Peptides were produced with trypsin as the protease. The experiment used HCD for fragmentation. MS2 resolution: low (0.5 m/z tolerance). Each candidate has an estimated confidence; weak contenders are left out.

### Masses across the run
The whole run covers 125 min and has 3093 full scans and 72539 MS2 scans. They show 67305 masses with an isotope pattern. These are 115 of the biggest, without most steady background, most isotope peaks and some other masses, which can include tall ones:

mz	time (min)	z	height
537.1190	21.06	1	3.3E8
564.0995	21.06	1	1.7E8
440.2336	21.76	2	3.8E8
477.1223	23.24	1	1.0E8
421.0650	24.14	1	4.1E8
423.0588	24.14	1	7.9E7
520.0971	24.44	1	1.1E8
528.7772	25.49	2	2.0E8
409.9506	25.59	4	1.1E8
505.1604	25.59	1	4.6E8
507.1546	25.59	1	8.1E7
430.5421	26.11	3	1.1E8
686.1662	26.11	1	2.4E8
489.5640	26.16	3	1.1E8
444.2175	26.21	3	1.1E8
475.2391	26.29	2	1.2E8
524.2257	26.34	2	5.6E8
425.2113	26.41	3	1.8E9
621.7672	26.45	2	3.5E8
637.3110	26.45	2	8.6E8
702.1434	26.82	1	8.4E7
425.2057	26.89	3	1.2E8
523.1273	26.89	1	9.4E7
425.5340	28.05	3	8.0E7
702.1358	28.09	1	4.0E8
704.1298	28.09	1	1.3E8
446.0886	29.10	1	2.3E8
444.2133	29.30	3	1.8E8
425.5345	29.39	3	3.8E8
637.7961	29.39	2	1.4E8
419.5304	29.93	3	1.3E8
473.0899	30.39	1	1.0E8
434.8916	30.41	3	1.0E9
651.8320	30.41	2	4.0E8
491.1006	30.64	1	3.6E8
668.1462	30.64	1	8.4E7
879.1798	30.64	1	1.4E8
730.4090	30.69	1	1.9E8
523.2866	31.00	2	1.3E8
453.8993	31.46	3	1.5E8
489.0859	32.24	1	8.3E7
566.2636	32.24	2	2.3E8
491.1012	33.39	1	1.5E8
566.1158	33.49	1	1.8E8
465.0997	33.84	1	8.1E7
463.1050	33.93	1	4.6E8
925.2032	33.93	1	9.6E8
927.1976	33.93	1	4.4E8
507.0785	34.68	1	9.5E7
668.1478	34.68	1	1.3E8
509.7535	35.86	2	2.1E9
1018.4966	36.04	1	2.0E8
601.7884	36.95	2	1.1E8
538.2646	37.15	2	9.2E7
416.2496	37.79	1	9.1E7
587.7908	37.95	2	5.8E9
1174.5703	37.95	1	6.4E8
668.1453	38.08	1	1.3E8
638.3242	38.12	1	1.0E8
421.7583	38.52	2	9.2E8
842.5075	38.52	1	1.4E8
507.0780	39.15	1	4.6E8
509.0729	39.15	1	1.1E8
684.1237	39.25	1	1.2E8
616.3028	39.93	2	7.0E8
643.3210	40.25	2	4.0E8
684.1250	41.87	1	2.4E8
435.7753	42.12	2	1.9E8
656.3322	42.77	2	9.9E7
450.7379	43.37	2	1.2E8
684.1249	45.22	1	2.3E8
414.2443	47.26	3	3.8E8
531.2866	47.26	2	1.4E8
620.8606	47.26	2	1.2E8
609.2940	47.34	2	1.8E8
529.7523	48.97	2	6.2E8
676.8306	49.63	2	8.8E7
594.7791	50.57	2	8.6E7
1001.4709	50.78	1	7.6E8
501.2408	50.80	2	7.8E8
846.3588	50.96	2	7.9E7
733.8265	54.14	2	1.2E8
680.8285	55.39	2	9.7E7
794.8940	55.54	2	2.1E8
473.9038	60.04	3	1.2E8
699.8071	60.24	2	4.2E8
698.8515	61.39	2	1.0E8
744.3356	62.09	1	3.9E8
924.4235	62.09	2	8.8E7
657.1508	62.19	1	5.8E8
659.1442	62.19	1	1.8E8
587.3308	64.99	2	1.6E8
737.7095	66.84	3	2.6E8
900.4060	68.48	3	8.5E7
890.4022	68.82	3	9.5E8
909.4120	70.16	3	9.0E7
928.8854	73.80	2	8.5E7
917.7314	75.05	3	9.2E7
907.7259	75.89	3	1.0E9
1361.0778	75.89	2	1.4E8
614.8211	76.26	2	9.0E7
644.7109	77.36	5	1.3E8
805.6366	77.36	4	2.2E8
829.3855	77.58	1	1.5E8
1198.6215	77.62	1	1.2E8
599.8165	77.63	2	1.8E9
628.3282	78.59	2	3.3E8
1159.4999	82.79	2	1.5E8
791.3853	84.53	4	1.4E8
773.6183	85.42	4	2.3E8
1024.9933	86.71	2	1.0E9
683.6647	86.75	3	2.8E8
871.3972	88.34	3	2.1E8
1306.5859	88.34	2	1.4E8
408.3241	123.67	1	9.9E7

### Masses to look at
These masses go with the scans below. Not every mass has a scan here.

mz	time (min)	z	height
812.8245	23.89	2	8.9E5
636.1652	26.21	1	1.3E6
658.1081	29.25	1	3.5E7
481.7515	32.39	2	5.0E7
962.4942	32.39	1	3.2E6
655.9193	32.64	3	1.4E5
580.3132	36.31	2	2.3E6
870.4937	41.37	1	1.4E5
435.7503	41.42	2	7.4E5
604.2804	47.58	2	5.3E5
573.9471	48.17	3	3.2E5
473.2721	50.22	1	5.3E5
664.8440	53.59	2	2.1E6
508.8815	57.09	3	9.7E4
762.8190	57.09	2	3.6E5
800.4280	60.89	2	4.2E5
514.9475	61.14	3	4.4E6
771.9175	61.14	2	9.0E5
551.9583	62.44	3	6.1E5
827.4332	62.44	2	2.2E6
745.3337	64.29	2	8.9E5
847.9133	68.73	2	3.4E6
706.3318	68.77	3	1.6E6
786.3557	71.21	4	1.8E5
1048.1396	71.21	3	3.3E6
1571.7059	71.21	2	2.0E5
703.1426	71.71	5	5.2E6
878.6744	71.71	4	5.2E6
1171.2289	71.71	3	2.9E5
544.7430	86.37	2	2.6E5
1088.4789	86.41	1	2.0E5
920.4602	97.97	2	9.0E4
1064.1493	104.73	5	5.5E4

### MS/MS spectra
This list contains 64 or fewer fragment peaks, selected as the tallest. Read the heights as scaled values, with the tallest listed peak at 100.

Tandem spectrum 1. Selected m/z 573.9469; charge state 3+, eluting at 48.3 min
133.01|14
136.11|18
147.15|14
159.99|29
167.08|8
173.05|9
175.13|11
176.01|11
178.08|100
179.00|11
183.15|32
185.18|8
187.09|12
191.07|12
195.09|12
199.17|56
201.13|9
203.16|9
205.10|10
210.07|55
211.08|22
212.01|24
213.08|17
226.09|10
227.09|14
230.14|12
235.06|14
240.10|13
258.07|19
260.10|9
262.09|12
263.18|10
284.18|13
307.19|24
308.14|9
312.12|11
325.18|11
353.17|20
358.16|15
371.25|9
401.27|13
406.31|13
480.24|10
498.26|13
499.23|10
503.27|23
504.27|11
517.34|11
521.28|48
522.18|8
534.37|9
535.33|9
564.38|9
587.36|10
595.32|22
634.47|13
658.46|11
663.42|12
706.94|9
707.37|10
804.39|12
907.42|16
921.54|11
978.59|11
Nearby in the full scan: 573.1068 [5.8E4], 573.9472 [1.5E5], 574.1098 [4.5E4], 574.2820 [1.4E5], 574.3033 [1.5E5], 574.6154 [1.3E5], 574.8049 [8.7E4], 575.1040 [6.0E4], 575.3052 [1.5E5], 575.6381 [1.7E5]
Identified fragments:
mz,ion
147.15,y1 +K
307.19,y2 +C[+57.0215]
406.31,y3 +V
535.33,y4 +E
663.42,y5 +K
907.42,y7 +ED
978.59,y8 +A
706.94,y12^2+
195.09,b2 +PP
480.24,b5 +LTA
595.32,b6 +D
Best hit: PPLTADFAEDKEVC[+57.0215]K
Reliability: probable, 90%

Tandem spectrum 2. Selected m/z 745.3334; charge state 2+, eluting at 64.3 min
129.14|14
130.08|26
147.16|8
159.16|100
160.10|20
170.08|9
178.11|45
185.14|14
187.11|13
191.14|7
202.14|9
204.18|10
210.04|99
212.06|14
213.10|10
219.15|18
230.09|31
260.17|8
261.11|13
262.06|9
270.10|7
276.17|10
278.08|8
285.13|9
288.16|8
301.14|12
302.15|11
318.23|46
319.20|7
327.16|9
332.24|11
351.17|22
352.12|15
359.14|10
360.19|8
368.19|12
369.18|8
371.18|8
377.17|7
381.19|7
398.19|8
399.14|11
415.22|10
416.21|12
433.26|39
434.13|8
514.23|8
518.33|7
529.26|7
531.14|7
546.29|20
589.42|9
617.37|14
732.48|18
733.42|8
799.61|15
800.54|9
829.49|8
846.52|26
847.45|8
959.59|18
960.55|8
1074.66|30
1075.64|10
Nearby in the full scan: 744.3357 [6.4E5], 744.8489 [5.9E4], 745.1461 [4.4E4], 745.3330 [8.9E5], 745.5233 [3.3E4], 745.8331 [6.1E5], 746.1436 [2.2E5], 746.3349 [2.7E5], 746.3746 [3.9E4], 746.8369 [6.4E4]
Identified fragments:
mz,ion
147.16,y1 +K
204.18,y2 +G
261.11,y3 +G
318.23,y4 +G
433.26,y5 +D
546.29,y6 +L
617.37,y7 +A
732.48,y8 +D
846.52,y9 +N
959.59,y10 +L
1074.66,y11 +D
230.09,b2 +DN
416.21,b3 +W
531.14,b4 +D
129.14,y1-H2O
130.08,y1-NH3
187.11,y2-NH3
301.14,y4-NH3
829.49,y9-NH3
212.06,b2-H2O
398.19,b3-H2O
399.14,b3-NH3
514.23,b4-NH3
202.14,a2
159.16,imm W
434.13,y5 iso1
733.42,y8 iso1
847.45,y9 iso1
960.55,y10 iso1
1075.64,y11 iso1
Best hit: DNWDLNDALDGGGK
Reliability: confident, 99%

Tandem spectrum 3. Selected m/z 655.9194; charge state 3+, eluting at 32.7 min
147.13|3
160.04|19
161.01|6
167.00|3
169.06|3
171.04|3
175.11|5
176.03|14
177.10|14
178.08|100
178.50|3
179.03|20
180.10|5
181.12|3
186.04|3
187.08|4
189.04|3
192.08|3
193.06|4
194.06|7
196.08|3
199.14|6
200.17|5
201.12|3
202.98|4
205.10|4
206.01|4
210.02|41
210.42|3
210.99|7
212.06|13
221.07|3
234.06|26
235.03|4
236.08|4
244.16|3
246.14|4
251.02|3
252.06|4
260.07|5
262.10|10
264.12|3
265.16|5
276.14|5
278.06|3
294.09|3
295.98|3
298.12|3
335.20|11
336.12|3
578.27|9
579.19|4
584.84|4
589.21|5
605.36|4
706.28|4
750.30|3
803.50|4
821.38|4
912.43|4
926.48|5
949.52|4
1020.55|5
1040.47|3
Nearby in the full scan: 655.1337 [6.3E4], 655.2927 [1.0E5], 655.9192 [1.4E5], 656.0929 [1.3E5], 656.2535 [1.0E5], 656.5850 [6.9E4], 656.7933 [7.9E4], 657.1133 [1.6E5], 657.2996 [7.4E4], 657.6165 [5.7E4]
Identified fragments:
mz,ion
175.11,y1 +R
335.20,y2 +C[+57.0215]
578.27,y5 +GAD
706.28,y6 +Q
926.48,y8 +GY
205.10,b1 +[+57.0215]-F
589.21,b4 +SC[+57.0215]H
912.43,b6 +C[+57.0215]Y
1040.47,b7 +Q
264.12,a2
579.19,y5 iso1
Best hit: [+57.0215]-FSC[+57.0215]HC[+57.0215]YQGYQGADC[+57.0215]R
Reliability: unlikely, 35%

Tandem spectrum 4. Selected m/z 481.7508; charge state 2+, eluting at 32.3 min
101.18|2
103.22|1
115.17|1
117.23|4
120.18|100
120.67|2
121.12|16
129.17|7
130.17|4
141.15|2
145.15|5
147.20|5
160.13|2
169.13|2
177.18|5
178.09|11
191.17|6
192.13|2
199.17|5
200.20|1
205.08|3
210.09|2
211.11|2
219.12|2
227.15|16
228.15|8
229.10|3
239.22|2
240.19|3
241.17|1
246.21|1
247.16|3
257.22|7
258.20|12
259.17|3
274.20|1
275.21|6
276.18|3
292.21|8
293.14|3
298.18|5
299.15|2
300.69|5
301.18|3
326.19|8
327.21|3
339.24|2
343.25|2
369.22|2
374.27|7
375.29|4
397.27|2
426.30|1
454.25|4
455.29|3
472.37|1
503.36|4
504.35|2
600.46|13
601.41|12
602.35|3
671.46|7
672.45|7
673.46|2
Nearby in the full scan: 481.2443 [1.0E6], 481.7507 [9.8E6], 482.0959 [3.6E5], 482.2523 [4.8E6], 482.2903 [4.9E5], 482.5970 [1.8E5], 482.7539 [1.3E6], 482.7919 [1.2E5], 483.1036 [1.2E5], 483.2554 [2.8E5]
Identified fragments:
mz,ion
147.20,y1 +K
275.21,y2 +Q
374.27,y3 +V
503.36,y4 +E
600.46,y5 +P
671.46,y6 +A
145.15,b2 +SG
292.21,b3 +F
129.17,y1-H2O
257.22,y2-H2O
258.20,y2-NH3
117.23,a2
120.18,imm F
Best hit: SGFAPEVQK
Reliability: confident, 99%

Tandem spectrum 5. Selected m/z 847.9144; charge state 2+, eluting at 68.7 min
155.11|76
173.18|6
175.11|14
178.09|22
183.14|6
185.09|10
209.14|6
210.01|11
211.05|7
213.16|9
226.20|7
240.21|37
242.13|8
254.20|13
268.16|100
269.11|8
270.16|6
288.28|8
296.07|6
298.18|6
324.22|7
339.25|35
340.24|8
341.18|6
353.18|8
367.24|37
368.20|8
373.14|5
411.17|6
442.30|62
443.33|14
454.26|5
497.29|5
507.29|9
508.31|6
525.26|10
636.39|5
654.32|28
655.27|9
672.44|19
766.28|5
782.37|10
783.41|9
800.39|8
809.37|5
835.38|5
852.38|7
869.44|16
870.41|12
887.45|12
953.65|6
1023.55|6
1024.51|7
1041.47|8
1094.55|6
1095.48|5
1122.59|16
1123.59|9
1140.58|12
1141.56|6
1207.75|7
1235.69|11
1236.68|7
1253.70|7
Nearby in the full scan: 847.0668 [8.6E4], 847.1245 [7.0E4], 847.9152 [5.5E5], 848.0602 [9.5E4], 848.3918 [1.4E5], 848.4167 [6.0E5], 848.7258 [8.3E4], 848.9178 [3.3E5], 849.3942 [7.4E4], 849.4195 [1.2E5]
Identified fragments:
mz,ion
175.11,y2 +VG
288.28,y3 +I
442.30,y5 +PG
226.20,b2 +QP
800.39,b7
887.45,b8 +S
1041.47,b10 +PG
1140.58,b11 +V
1253.70,b12 +I
636.39,y7-H2O
209.14,b2-NH3
324.22,b3-NH3
411.17,b4-NH3
525.26,b5-NH3
782.37,b7-H2O
869.44,b8-H2O
1023.55,b10-H2O
1122.59,b11-H2O
1235.69,b12-H2O
654.32,y7 or b6-NH3
443.33,y5 iso1
1123.59,b11-H2O iso1
1141.56,b11 iso1
Best hit: QPDSNEESPGVIPGIVG
Reliability: confident, 99%

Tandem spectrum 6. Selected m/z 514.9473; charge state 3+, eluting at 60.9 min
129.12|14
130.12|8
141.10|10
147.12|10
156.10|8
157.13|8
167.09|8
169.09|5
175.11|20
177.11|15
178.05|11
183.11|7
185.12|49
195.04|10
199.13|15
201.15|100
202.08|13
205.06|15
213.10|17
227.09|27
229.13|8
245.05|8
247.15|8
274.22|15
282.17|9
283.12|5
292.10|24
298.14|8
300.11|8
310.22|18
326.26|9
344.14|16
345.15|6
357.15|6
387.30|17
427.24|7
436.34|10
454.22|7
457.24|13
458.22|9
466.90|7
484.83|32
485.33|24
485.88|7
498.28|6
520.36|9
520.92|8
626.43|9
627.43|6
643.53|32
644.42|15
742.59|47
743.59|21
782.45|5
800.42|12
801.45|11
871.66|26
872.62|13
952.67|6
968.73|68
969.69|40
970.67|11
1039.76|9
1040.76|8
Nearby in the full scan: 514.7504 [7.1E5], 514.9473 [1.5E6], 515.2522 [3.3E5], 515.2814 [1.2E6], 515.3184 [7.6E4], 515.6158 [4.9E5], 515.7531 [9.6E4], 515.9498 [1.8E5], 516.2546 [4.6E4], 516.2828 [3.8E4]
Identified fragments:
mz,ion
175.11,y1 +R
274.22,y2 +V
387.30,y3 +I
643.53,y5 +QK
742.59,y6 +V
871.66,y7 +E
436.34,y7^2+
968.73,y8 +P
484.83,y8^2+
1039.76,y9 +A
520.36,y9^2+
213.10,b2 +DP
300.11,b3 +S
357.15,b4 +G
157.13,y1-H2O
195.04,b2-H2O
282.17,b3-H2O
185.12,a2
626.43,y5-NH3 or b12-H2O^2+
644.42,y5 iso1
743.59,y6 iso1
872.62,y7 iso1
969.69,y8 iso1
Best hit: DPSGFAPEVQKIVR
Reliability: confident, 99%

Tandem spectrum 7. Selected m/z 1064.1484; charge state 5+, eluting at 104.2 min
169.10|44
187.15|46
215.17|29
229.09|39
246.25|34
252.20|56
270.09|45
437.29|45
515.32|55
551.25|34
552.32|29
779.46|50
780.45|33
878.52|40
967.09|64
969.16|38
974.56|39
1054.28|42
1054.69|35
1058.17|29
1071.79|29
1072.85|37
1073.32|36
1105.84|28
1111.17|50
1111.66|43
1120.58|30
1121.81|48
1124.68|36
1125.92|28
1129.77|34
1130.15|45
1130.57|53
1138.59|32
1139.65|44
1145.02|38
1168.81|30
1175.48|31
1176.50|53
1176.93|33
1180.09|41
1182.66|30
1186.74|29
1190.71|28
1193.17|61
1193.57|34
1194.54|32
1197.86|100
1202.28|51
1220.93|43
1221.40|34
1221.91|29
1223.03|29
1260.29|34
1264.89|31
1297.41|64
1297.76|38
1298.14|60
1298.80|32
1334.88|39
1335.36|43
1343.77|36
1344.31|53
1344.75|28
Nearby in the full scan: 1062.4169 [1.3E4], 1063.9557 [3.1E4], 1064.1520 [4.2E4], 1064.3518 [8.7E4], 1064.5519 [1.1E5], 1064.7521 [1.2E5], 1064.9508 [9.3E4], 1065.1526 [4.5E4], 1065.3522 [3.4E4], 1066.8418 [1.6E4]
Identified fragments: no assignments
Best hit: unidentified

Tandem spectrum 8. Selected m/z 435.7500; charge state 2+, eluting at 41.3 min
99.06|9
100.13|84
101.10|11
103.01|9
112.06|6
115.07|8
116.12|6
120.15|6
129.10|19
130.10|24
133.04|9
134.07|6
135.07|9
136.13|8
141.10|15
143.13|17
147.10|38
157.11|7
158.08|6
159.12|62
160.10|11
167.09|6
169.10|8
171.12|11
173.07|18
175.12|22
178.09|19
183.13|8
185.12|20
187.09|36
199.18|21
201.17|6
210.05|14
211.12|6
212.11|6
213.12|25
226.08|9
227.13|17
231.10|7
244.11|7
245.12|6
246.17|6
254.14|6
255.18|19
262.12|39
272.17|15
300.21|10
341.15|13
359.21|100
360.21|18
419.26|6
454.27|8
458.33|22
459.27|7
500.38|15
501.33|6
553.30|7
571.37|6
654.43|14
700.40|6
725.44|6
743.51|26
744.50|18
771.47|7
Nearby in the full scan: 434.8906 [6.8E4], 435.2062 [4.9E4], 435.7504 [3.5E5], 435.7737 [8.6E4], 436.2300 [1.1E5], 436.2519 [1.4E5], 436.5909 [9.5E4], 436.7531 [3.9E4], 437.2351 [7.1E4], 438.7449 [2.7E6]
Identified fragments:
mz,ion
147.10,y1 +K
262.12,y2 +D
359.21,y3 +P
458.33,y4 +V
571.37,y5 +L
187.09,b2 +DA
300.21,b3 +L
129.10,y1-H2O
130.10,y1-NH3
244.11,y2-H2O
341.15,y3-H2O
553.30,y5-H2O
169.10,b2-H2O
159.12,a2
272.17,a3
360.21,y3 iso1
459.27,y4 iso1
Best hit: DALLVPDK
Reliability: confident, 99%

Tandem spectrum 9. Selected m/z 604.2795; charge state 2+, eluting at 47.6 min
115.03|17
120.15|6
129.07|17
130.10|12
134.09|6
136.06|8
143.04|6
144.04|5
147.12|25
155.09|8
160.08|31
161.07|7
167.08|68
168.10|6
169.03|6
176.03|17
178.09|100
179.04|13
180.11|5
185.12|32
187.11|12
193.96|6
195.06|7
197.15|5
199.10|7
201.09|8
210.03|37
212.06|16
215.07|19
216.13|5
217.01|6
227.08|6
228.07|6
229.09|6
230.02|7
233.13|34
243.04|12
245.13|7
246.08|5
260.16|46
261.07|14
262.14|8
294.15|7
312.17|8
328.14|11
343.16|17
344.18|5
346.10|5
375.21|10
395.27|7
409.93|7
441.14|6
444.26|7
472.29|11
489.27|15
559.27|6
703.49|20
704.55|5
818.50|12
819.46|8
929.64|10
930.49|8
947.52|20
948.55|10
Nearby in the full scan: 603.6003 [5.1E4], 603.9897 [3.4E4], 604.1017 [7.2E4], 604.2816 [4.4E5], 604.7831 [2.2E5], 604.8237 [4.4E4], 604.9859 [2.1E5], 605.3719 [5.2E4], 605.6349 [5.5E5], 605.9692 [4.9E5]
Identified fragments:
mz,ion
147.12,y1 +K
260.16,y2 +L
375.21,y3 +D
489.27,y4 +N
703.49,y6 +TL
818.50,y7 +D
947.52,y8 +E
261.07,b2 +EM
129.07,y1-H2O
472.29,y4-NH3
343.16,y6-H2O^2+
243.04,b2-H2O
233.13,a2
704.55,y6 iso1
819.46,y7 iso1
948.55,y8 iso1
Best hit: EMEDTLNDLK
Reliability: confident, 99%

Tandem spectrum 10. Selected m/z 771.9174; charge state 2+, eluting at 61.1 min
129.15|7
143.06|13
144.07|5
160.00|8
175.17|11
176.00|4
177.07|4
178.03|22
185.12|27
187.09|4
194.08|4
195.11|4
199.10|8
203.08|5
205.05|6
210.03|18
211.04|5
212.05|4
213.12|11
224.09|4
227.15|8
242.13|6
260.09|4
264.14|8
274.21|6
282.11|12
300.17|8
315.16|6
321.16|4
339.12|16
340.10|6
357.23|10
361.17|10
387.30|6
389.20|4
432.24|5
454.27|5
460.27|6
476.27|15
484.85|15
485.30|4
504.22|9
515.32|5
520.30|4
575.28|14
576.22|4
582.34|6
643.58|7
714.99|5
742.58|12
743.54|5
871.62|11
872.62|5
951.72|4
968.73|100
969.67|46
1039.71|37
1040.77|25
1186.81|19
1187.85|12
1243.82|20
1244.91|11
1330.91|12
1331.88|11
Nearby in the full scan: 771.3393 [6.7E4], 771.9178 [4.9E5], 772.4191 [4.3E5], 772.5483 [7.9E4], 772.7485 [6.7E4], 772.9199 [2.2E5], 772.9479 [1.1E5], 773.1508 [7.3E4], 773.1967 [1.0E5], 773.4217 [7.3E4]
The same neutral mass as scan 6, at another charge and at about the same time. Recurring here: scan 6's y3, y5, y6, y7, y8, y8^2+, y9 and y9^2+.
Identified fragments:
mz,ion
175.17,y1 +R
274.21,y2 +V
387.30,y3 +I
515.32,y4 +K
643.58,y5 +Q
742.58,y6 +V
871.62,y7 +E
968.73,y8 +P
484.85,y8^2+
1039.71,y9 +A
520.30,y9^2+
1186.81,y10 +F
1243.82,y11 +G
1330.91,y12 +S
213.12,b2 +DP
300.17,b3 +S
357.23,b4 +G
504.22,b5 +F
575.28,b6 +A
951.72,y8-NH3
195.11,b2-H2O
282.11,b3-H2O
339.12,b4-H2O
185.12,a2
476.27,a5
576.22,b6 iso1
743.54,y6 iso1
872.62,y7 iso1
969.67,y8 iso1
1040.77,y9 iso1
1187.85,y10 iso1
1244.91,y11 iso1
1331.88,y12 iso1
Best hit: DPSGFAPEVQKIVR
Reliability: confident, 99%

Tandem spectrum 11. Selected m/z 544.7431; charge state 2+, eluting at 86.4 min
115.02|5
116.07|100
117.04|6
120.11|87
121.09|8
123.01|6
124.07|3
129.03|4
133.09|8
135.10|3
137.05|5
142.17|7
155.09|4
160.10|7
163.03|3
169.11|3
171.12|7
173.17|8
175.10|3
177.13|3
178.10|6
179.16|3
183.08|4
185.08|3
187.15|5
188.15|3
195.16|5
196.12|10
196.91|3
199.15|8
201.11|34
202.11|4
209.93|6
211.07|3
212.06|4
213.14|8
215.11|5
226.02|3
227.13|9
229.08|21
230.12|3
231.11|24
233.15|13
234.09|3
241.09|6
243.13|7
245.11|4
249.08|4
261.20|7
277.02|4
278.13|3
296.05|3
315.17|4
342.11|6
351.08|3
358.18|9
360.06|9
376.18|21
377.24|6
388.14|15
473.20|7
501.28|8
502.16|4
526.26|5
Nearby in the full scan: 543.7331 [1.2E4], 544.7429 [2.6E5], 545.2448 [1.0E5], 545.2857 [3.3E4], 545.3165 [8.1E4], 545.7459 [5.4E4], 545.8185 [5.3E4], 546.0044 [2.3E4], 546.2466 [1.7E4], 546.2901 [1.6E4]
Identified fragments:
mz,ion
116.07,y1 +P
231.11,y2 +D
241.09,b2 +[-17.0265]-QE
388.14,b3 +F
501.28,b4 +L
360.06,y3 or a3
120.11,imm F
Best hit: [-17.0265]-QEFLDIEDP
Reliability: confident, 99%

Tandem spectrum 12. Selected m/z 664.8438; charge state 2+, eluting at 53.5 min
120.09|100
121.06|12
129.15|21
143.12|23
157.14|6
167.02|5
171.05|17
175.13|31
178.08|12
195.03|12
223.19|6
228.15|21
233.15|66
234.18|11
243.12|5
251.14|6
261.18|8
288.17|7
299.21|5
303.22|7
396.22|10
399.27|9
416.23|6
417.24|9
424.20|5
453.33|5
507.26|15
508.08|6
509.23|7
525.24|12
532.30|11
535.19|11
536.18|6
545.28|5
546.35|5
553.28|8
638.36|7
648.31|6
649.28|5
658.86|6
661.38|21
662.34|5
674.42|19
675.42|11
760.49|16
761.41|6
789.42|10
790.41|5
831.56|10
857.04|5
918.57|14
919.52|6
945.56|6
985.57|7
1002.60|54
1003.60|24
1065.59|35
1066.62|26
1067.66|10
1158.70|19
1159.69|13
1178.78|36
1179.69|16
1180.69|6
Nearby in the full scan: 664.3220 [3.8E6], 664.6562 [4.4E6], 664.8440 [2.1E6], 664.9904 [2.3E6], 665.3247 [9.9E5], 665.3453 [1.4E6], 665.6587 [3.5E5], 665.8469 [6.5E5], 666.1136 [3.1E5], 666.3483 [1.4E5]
Identified fragments:
mz,ion
175.13,y1 +R
288.17,y2 +L
417.24,y3 +E
532.30,y4 +D
661.38,y5 +E
760.49,y6 +V
831.56,y7 +A
416.23,y7^2+
945.56,y8 +N
1002.60,y9 +G
1158.70,y11 +GV
171.05,b2 +AV
228.15,b3 +G
157.14,y1-H2O
399.27,y3-H2O
985.57,y9-NH3
143.12,a2
299.21,a4
662.34,y5 iso1
761.41,y6 iso1
1003.60,y9 iso1
1159.69,y11 iso1
Best hit: AVGVGNAVEDELR
Reliability: confident, 99%

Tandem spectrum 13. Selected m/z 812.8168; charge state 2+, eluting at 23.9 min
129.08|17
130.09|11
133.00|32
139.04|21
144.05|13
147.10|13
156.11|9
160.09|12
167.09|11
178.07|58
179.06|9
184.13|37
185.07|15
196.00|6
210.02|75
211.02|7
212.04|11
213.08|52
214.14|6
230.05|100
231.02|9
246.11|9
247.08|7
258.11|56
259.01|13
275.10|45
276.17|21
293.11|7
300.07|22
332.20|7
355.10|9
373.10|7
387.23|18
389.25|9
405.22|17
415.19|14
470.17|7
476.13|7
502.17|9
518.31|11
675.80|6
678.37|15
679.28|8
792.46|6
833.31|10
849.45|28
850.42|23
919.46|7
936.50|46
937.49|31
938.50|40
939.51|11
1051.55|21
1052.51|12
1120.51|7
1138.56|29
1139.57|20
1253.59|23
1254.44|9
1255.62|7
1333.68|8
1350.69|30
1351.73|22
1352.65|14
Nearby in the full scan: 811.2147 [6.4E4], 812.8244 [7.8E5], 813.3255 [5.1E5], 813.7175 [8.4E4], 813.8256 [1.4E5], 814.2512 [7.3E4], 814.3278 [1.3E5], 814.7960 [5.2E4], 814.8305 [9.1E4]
Identified fragments:
mz,ion
147.10,y1 +K
405.22,y3 +EE
518.31,y4 +I
678.37,y5 +C[+57.0215]
792.46,y6 +N
849.45,y7 +G
936.50,y8 +S
1051.55,y9 +N[+0.9840]
1138.56,y10 +S
1253.59,y11 +D
1350.69,y12 +P
675.80,y12^2+
275.10,b2 +C[+57.0215]N
833.31,b8
387.23,y3-H2O
1120.51,y10-H2O
1333.68,y12-NH3
258.11,b2-NH3
355.10,b3-NH3
470.17,b4-NH3
133.00,a1
679.28,y5 iso1
937.49,y8 iso1
1052.51,y9 iso1
1139.57,y10 iso1
1254.44,y11 iso1
1351.73,y12 iso1
Best hit: C[+57.0215]NPDSN[+0.9840]SGNC[+57.0215]IEEK
Reliability: likely, 80%
Could also be: C[+57.0215]NPDSNSGN[+0.9840]C[+57.0215]IEEK (unlikely, 15%)
The fragments leave the site open.

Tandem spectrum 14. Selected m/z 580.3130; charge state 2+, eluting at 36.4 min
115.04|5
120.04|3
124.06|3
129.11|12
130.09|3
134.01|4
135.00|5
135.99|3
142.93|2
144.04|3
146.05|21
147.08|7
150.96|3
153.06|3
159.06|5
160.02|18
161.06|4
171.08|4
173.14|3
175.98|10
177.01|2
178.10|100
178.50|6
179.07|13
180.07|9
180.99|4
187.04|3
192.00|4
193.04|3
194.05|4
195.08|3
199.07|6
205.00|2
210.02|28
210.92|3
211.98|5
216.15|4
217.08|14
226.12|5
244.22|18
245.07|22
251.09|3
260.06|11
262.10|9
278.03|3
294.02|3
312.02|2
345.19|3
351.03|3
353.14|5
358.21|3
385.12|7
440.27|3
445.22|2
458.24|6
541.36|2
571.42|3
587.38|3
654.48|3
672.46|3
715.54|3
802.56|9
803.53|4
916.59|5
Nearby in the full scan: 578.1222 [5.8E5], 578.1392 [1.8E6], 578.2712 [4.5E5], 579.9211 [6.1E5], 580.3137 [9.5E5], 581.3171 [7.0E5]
Identified fragments:
mz,ion
244.22,y2 +PK
345.19,y3 +T
587.38,y5 +EL
715.54,y6 +K
802.56,y7 +S
245.07,b2 +DE
358.21,b3 +L
445.22,b4 +S
916.59,b8
129.11,y1-H2O
440.27,y4-H2O
217.08,a2
803.53,y7 iso1
Best hit: DELSKELTPK
Reliability: confident, 99%

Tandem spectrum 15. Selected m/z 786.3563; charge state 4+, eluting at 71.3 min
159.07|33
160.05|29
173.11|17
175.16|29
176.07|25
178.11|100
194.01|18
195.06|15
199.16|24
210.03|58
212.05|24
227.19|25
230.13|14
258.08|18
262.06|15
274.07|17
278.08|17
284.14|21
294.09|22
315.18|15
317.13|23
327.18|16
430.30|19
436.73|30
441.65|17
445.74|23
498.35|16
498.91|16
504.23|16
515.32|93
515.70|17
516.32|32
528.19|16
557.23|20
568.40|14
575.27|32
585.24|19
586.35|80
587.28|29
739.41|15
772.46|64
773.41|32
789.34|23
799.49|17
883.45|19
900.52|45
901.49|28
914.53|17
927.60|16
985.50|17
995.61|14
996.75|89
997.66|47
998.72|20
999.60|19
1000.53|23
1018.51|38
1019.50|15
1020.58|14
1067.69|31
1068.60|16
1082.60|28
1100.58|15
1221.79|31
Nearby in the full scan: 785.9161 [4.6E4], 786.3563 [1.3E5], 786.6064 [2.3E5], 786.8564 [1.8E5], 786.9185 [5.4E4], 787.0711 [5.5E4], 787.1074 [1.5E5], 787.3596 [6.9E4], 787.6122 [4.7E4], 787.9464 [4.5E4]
Identified fragments:
mz,ion
175.16,y1 +R
515.32,y4 +PQD
586.35,y5 +A
772.46,y6 +W
900.52,y7 +Q
999.60,y8 +V
1100.58,y9 +T
317.13,b3 +C[+57.0215]GV
430.30,b4 +L
789.34,b7 +DDE
1018.51,b9 +TQ
883.45,y7-NH3
1082.60,y9-H2O
1000.53,b9-H2O
159.07,imm W
587.28,y5 iso1
773.41,y6 iso1
901.49,y7 iso1
1019.50,b9 iso1
Best hit: C[+57.0215]GVLDDETQLAGGAGPEGEDATVQWAPQDR
Reliability: probable, 90%

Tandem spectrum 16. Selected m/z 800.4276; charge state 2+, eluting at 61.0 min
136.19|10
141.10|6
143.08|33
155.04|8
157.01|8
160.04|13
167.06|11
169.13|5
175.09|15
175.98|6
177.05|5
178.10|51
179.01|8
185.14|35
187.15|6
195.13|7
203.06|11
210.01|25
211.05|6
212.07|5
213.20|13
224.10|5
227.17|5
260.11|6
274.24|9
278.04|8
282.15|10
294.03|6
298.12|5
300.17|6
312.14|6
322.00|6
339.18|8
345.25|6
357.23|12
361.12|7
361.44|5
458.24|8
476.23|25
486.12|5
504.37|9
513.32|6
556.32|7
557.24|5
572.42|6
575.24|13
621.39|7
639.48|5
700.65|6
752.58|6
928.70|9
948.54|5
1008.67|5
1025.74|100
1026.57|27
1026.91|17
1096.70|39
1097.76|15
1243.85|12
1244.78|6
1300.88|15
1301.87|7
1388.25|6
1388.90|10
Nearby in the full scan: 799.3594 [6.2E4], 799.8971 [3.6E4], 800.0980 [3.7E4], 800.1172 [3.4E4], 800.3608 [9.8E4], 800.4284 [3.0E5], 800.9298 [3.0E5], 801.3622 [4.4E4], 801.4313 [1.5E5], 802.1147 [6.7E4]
Relative to scan 10, the neutral mass is about 57.02 Da heavier. Recurring here: that scan's b2, b3, b4, b5, b6, y1 and y2. Moved by the same mass, divided by the ion's charge: scan 10's y4 to 572.42, y5 to 700.65, y7 to 928.70, y8 to 1025.74, y8^2+ to 513.32.
Identified fragments:
mz,ion
175.09,y1 +R
274.24,y2 +V
572.42,y4 +K[+57.0215]I
700.65,y5 +Q
928.70,y7 +EV
1025.74,y8 +P
513.32,y8^2+
1096.70,y9 +A
1243.85,y10 +F
1300.88,y11 +G
213.20,b2 +DP
300.17,b3 +S
357.23,b4 +G
504.37,b5 +F
575.24,b6 +A
1008.67,y8-NH3
195.13,b2-H2O
282.15,b3-H2O
339.18,b4-H2O
185.14,a2
476.23,a5
1026.57,y8 iso1
1097.76,y9 iso1
1244.78,y10 iso1
1301.87,y11 iso1
Best hit: DPSGFAPEVQK[+57.0215]IVR
Reliability: likely, 70%

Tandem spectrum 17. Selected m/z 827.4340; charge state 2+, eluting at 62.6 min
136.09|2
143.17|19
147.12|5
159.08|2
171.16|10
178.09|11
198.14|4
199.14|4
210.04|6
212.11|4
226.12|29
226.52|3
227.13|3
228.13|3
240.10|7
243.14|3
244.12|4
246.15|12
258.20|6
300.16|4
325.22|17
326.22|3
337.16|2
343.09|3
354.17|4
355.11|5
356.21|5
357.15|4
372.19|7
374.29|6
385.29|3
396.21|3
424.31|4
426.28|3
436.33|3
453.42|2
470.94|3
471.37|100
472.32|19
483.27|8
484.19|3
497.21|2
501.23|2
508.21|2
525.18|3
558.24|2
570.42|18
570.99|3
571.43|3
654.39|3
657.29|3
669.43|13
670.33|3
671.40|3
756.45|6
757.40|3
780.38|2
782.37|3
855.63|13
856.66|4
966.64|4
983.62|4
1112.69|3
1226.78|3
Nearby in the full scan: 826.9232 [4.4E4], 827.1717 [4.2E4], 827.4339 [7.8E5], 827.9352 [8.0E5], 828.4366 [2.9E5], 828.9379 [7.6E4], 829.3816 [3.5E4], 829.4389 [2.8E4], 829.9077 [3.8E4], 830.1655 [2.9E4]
Identified fragments:
mz,ion
147.12,y1 +K
246.15,y2 +V
374.29,y3 +Q
471.37,y4 +P
570.42,y5 +V
669.43,y6 +V
855.63,y7 +W
983.62,y8 +Q
1112.69,y9 +E
1226.78,y10 +N
171.16,b2 +GI
300.16,b3 +E
453.42,y4-H2O
966.64,y8-NH3
525.18,b5-NH3
654.39,b6-NH3
782.37,b7-NH3
143.17,a2
159.08,imm W
472.32,y4 iso1
670.33,y6 iso1
856.66,y7 iso1
Best hit: GIEQNEQWVVPQVK
Reliability: confident, 99%

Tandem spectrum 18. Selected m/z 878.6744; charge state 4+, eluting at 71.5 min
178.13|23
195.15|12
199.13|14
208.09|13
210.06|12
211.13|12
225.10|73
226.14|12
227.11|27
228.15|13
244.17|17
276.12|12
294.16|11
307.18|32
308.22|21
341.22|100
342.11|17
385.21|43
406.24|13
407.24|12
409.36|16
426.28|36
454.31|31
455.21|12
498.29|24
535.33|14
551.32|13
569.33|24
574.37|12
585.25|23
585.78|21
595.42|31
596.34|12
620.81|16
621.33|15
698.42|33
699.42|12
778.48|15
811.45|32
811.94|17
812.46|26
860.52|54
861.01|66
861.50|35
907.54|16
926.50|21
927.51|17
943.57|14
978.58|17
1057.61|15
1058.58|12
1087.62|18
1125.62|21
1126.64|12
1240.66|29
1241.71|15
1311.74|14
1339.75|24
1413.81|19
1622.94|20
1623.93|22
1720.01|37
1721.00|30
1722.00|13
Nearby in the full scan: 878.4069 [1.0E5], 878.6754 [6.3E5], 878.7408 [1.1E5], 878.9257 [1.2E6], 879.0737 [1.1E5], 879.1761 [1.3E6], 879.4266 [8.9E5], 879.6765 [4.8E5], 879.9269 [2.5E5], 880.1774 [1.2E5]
Compared with scan 1, this peptide measures about 1791.85 Da heavier. Shared peaks include scan 1's y2, y4, y7 and y8.
Identified fragments:
mz,ion
307.18,y2 +C[+57.0215]K
535.33,y4 +EV
778.48,y6 +DK
907.54,y7 +E
454.31,y7^2+
978.58,y8 +A
1125.62,y9 +F
1622.94,y14
811.94,y14^2+
1720.01,y15 +P
860.52,y15^2+
574.37,y15^3+
225.10,b2 +SH
385.21,b3 +C[+57.0215]
498.29,b4 +I
569.33,b5 +A
698.42,b6 +E
811.45,b7 +I
926.50,b8 +D
1339.75,b12
551.32,b5-H2O
406.24,y3 or b7^2+
620.81,b11^2+ or y10^2+
1240.66,y10 or b11
1311.74,y11 or a12
699.42,b6 iso1
1126.64,y9 iso1
1623.93,y14 iso1
1721.00,y15 iso1
Best hit: SHC[+57.0215]IAEIDKDAVPENLPPLTADFAEDKEVC[+57.0215]K
Reliability: confident, 99%

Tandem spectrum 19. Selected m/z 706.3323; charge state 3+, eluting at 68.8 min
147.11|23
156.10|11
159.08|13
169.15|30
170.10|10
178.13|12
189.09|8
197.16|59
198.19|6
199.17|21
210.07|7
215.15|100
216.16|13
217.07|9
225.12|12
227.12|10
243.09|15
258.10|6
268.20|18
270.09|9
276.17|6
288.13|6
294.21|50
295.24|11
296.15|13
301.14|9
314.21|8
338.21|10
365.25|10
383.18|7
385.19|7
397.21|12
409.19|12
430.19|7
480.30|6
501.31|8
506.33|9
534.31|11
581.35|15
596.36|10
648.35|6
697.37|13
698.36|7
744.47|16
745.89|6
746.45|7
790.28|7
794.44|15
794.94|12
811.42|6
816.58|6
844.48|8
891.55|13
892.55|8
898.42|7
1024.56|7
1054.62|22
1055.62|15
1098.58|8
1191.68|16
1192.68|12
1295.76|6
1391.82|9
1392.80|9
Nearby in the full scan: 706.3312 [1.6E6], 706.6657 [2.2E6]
Identified fragments:
mz,ion
147.11,y1 +K
294.21,y2 +F
409.19,y3 +D
480.30,y4 +A
581.35,y5 +T
744.47,y6 +Y
891.55,y7 +F
1054.62,y8 +Y
1191.68,y9 +H
596.36,y9^2+
1391.82,y11 +AE
745.89,y12^2+ +V
794.44,y13^2+ +P
243.09,b2 +EI
314.21,b3 +A
276.17,y2-H2O
225.12,b2-H2O
296.15,b3-H2O
383.18,b4-H2O
215.15,a2
892.55,y7 iso1
1055.62,y8 iso1
1192.68,y9 iso1
1392.80,y11 iso1
Best hit: EIASEPVAEHYFYTADFK
Reliability: confident, 99%

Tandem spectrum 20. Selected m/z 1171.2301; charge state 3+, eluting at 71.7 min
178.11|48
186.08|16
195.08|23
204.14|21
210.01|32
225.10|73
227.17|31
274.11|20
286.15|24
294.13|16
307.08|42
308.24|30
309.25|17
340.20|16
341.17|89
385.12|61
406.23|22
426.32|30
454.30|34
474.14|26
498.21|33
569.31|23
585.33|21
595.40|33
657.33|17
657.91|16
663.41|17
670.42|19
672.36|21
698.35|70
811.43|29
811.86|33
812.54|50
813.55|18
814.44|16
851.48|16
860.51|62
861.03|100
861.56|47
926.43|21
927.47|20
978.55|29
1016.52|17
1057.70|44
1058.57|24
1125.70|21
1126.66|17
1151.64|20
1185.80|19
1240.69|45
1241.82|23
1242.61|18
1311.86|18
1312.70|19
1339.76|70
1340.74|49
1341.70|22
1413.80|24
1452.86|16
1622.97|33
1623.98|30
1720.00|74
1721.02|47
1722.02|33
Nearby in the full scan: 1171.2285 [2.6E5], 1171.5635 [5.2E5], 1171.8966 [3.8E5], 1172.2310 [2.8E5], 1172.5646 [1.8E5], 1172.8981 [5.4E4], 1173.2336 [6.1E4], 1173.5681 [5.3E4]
Same neutral mass as scan 18, at another charge and at about the same time. The peaks in common include scan 18's b12, y2, y7^2+, y8, y9, y14, y15 and y15^2+.
Identified fragments:
mz,ion
307.08,y2 +C[+57.0215]K
406.23,y3 +V
663.41,y5 +KE
454.30,y7^2+ +ED
978.55,y8 +A
1125.70,y9 +F
1311.86,y11 +AD
1622.97,y14 +PLT
1720.00,y15 +P
860.51,y15^2+
225.10,b2 +SH
385.12,b3 +C[+57.0215]
498.21,b4 +I
569.31,b5 +A
698.35,b6 +E
811.43,b7 +I
926.43,b8 +D
585.33,b10^2+ +KD
1339.76,b12 +AV
851.48,y15-H2O^2+
1151.64,b10-H2O
670.42,b12^2+ or a6
1240.69,y10 or b11
1126.66,y9 iso1
1340.74,b12 iso1
1623.98,y14 iso1
1721.02,y15 iso1
Best hit: SHC[+57.0215]IAEIDKDAVPENLPPLTADFAEDKEVC[+57.0215]K
Reliability: confident, 99%

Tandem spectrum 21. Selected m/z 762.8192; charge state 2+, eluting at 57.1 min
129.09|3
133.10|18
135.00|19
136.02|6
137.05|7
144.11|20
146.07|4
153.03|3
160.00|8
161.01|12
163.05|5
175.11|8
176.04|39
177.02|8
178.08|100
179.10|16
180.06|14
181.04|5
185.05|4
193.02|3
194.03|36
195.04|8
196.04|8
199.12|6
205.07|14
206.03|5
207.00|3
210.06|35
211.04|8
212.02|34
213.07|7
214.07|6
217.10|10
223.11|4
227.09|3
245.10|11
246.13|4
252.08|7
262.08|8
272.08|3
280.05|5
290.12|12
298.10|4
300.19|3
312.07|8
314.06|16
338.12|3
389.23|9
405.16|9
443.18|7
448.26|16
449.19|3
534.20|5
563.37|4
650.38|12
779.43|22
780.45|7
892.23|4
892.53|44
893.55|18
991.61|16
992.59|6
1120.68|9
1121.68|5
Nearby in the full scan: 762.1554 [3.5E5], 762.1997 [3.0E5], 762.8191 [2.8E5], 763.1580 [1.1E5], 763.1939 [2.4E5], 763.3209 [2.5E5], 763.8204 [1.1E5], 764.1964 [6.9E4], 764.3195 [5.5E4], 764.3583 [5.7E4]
Identified fragments:
mz,ion
175.11,y1 +R
448.26,y3 +LC[+57.0215]
563.37,y4 +D
650.38,y5 +S
779.43,y6 +E
892.53,y7 +L
991.61,y8 +V
1120.68,y9 +E
245.10,b2 +DE
405.16,b3 +C[+57.0215]
534.20,b4 +E
227.09,b2-H2O
217.10,a2
449.19,y3 iso1
780.45,y6 iso1
893.55,y7 iso1
992.59,y8 iso1
1121.68,y9 iso1
Best hit: DEC[+57.0215]EVLESDLC[+57.0215]R
Reliability: confident, 99%

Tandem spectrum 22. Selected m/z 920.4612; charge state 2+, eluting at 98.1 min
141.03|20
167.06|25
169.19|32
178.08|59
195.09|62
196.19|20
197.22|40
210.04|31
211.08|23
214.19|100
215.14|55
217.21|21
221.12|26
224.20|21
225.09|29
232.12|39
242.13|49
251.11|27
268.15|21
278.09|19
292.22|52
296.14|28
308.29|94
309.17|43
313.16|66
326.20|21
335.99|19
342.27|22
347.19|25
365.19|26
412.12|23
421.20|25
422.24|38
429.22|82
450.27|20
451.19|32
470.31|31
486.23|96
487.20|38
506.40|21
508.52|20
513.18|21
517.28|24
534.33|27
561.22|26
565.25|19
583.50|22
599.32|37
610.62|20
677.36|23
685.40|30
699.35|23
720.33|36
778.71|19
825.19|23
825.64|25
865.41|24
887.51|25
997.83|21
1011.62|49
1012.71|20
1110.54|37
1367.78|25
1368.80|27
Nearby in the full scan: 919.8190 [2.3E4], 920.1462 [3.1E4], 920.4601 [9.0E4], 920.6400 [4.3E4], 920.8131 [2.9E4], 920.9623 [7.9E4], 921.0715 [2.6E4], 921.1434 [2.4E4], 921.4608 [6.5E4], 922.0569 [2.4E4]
Identified fragments:
mz,ion
292.22,y2 +LC[+57.0215]
429.22,y3 +H
486.23,y4 +G
599.32,y5 +I
1011.62,y9
506.40,y9^2+
1367.78,y13
242.13,b2 +QL
313.16,b3 +A
224.20,b2-H2O
225.09,b2-NH3
296.14,b3-NH3
513.18,b5-NH3
699.35,b7-NH3
1110.54,b11-H2O
214.19,a2
487.20,y4 iso1
1012.71,y9 iso1
Best hit: QLAC[+57.0215]GEGLADLIIGHLC[+57.0215]
Reliability: confident, 99%

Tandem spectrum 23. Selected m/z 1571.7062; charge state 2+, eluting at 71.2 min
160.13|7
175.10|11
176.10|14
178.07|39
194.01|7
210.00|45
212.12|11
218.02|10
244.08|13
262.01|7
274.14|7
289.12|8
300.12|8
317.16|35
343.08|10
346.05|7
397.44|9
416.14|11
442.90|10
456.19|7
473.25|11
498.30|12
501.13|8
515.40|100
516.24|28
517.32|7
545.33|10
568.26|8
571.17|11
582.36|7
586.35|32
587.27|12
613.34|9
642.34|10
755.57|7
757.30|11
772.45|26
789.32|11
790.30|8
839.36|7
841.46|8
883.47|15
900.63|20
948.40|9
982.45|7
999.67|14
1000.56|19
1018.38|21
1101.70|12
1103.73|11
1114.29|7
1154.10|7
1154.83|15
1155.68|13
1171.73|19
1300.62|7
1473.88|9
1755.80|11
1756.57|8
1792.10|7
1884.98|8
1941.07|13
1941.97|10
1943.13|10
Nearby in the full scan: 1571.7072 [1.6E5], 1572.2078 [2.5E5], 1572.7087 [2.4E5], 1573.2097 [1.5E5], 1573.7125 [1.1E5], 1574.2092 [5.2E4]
Same neutral mass as scan 15, at another charge and at about the same time. The peaks in common include scan 15's b7, b9, y1, y4, y5, y6, y7 and y8.
Identified fragments:
mz,ion
175.10,y1 +R
515.40,y4 +PQD
586.35,y5 +A
772.45,y6 +W
900.63,y7 +Q
999.67,y8 +V
1171.73,y10 +AT
1755.80,y16
1941.07,y19 +GGA
218.02,b2 +C[+57.0215]G
317.16,b3 +V
545.33,b5 +LD
789.32,b7 +DE
1018.38,b9 +TQ
498.30,y4-NH3
755.57,y6-NH3
883.47,y7-NH3
982.45,y8-NH3
1154.83,y10-NH3
300.12,b3-NH3
642.34,b6-H2O
1000.56,b9-H2O
289.12,a3
1103.73,a10
516.24,y4 iso1
587.27,y5 iso1
1155.68,y10-NH3 iso1
1941.97,y19 iso1
Best hit: C[+57.0215]GVLDDETQLAGGAGPEGEDATVQWAPQDR
Reliability: probable, 90%

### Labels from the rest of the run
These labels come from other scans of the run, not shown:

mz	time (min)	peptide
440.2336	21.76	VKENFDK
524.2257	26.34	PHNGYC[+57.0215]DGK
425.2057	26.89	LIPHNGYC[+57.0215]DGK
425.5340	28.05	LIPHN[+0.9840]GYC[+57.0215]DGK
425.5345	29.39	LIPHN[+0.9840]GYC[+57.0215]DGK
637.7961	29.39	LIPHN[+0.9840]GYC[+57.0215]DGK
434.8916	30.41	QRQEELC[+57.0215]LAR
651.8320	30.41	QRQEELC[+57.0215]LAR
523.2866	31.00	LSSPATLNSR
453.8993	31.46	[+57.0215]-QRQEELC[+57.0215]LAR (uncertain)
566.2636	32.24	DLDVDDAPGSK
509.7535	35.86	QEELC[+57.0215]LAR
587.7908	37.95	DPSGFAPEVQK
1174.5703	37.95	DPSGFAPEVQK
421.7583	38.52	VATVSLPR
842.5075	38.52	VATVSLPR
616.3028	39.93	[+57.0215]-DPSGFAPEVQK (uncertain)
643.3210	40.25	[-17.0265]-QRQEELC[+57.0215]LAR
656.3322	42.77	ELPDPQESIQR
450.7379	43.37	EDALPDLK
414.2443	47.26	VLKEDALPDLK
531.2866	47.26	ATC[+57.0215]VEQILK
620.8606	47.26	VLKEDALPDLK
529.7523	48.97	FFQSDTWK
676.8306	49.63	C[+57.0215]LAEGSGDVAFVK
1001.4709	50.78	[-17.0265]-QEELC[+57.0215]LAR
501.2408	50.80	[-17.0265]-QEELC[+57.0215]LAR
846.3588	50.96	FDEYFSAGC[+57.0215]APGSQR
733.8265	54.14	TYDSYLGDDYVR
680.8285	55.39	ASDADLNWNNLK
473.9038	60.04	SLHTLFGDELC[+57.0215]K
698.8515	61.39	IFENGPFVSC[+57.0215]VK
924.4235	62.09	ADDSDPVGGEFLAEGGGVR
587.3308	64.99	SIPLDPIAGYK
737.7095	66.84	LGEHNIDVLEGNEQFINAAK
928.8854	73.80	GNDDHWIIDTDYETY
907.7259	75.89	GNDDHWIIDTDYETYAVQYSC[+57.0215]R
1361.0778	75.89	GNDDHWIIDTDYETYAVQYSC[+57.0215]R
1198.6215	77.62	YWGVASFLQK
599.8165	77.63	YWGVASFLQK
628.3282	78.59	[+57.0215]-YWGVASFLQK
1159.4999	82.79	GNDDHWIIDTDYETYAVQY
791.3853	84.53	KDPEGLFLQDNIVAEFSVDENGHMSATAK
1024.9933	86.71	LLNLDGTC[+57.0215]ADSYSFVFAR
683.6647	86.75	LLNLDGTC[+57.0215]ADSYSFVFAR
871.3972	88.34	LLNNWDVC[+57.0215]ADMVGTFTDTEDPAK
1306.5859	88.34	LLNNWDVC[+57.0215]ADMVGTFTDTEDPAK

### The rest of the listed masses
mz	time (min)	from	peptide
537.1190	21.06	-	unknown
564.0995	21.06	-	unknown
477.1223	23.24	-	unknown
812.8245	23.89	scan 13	C[+57.0215]NPDSN[+0.9840]SGNC[+57.0215]IEEK (site uncertain)
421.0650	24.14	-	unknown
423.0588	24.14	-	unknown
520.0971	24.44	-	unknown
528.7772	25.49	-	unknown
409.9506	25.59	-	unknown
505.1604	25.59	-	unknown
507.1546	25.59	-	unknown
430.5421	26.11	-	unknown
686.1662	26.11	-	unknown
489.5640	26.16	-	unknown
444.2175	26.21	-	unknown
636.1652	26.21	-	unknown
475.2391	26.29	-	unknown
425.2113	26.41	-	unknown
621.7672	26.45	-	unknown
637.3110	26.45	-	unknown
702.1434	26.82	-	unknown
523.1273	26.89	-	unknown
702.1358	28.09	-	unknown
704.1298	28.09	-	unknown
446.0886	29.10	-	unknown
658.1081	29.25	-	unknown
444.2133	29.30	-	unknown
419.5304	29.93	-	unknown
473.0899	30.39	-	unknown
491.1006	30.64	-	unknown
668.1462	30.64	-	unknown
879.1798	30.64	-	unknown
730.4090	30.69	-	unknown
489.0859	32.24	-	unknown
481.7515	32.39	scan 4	SGFAPEVQK
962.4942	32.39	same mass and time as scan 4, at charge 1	SGFAPEVQK
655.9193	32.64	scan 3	[+57.0215]-FSC[+57.0215]HC[+57.0215]YQGYQGADC[+57.0215]R (only a guess)
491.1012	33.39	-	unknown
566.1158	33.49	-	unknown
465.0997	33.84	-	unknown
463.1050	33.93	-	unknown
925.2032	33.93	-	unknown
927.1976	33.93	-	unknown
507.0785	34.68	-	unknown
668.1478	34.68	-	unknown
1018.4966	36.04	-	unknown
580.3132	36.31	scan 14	DELSKELTPK
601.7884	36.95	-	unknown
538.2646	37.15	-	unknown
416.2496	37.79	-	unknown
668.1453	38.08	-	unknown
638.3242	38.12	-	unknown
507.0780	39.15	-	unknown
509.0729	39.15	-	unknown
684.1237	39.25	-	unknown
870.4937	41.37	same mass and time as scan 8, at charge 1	DALLVPDK
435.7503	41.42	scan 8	DALLVPDK
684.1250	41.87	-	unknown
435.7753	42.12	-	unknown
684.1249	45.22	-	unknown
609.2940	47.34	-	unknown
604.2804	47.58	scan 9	EMEDTLNDLK
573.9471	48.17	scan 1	PPLTADFAEDKEVC[+57.0215]K
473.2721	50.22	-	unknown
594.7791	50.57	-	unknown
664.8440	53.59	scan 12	AVGVGNAVEDELR
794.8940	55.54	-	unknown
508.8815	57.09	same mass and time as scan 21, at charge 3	DEC[+57.0215]EVLESDLC[+57.0215]R
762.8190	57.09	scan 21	DEC[+57.0215]EVLESDLC[+57.0215]R
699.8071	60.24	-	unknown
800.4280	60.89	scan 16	DPSGFAPEVQK[+57.0215]IVR (uncertain)
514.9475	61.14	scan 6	DPSGFAPEVQKIVR
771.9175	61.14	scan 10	DPSGFAPEVQKIVR
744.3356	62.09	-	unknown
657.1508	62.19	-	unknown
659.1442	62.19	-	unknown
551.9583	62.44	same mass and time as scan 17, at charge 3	GIEQNEQWVVPQVK
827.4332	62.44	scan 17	GIEQNEQWVVPQVK
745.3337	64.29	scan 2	DNWDLNDALDGGGK
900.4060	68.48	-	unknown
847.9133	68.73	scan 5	QPDSNEESPGVIPGIVG
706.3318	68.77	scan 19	EIASEPVAEHYFYTADFK
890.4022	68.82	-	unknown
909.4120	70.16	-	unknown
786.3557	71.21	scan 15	C[+57.0215]GVLDDETQLAGGAGPEGEDATVQWAPQDR
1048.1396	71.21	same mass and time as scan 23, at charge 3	C[+57.0215]GVLDDETQLAGGAGPEGEDATVQWAPQDR
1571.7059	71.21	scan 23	C[+57.0215]GVLDDETQLAGGAGPEGEDATVQWAPQDR
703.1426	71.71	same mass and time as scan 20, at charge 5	SHC[+57.0215]IAEIDKDAVPENLPPLTADFAEDKEVC[+57.0215]K
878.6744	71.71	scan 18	SHC[+57.0215]IAEIDKDAVPENLPPLTADFAEDKEVC[+57.0215]K
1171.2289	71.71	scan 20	SHC[+57.0215]IAEIDKDAVPENLPPLTADFAEDKEVC[+57.0215]K
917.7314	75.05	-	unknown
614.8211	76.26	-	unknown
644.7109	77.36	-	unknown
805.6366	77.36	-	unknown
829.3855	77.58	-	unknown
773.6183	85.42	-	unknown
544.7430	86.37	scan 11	[-17.0265]-QEFLDIEDP
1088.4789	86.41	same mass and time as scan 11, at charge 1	[-17.0265]-QEFLDIEDP
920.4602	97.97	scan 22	QLAC[+57.0215]GEGLADLIIGHLC[+57.0215]
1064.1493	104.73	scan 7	unknown
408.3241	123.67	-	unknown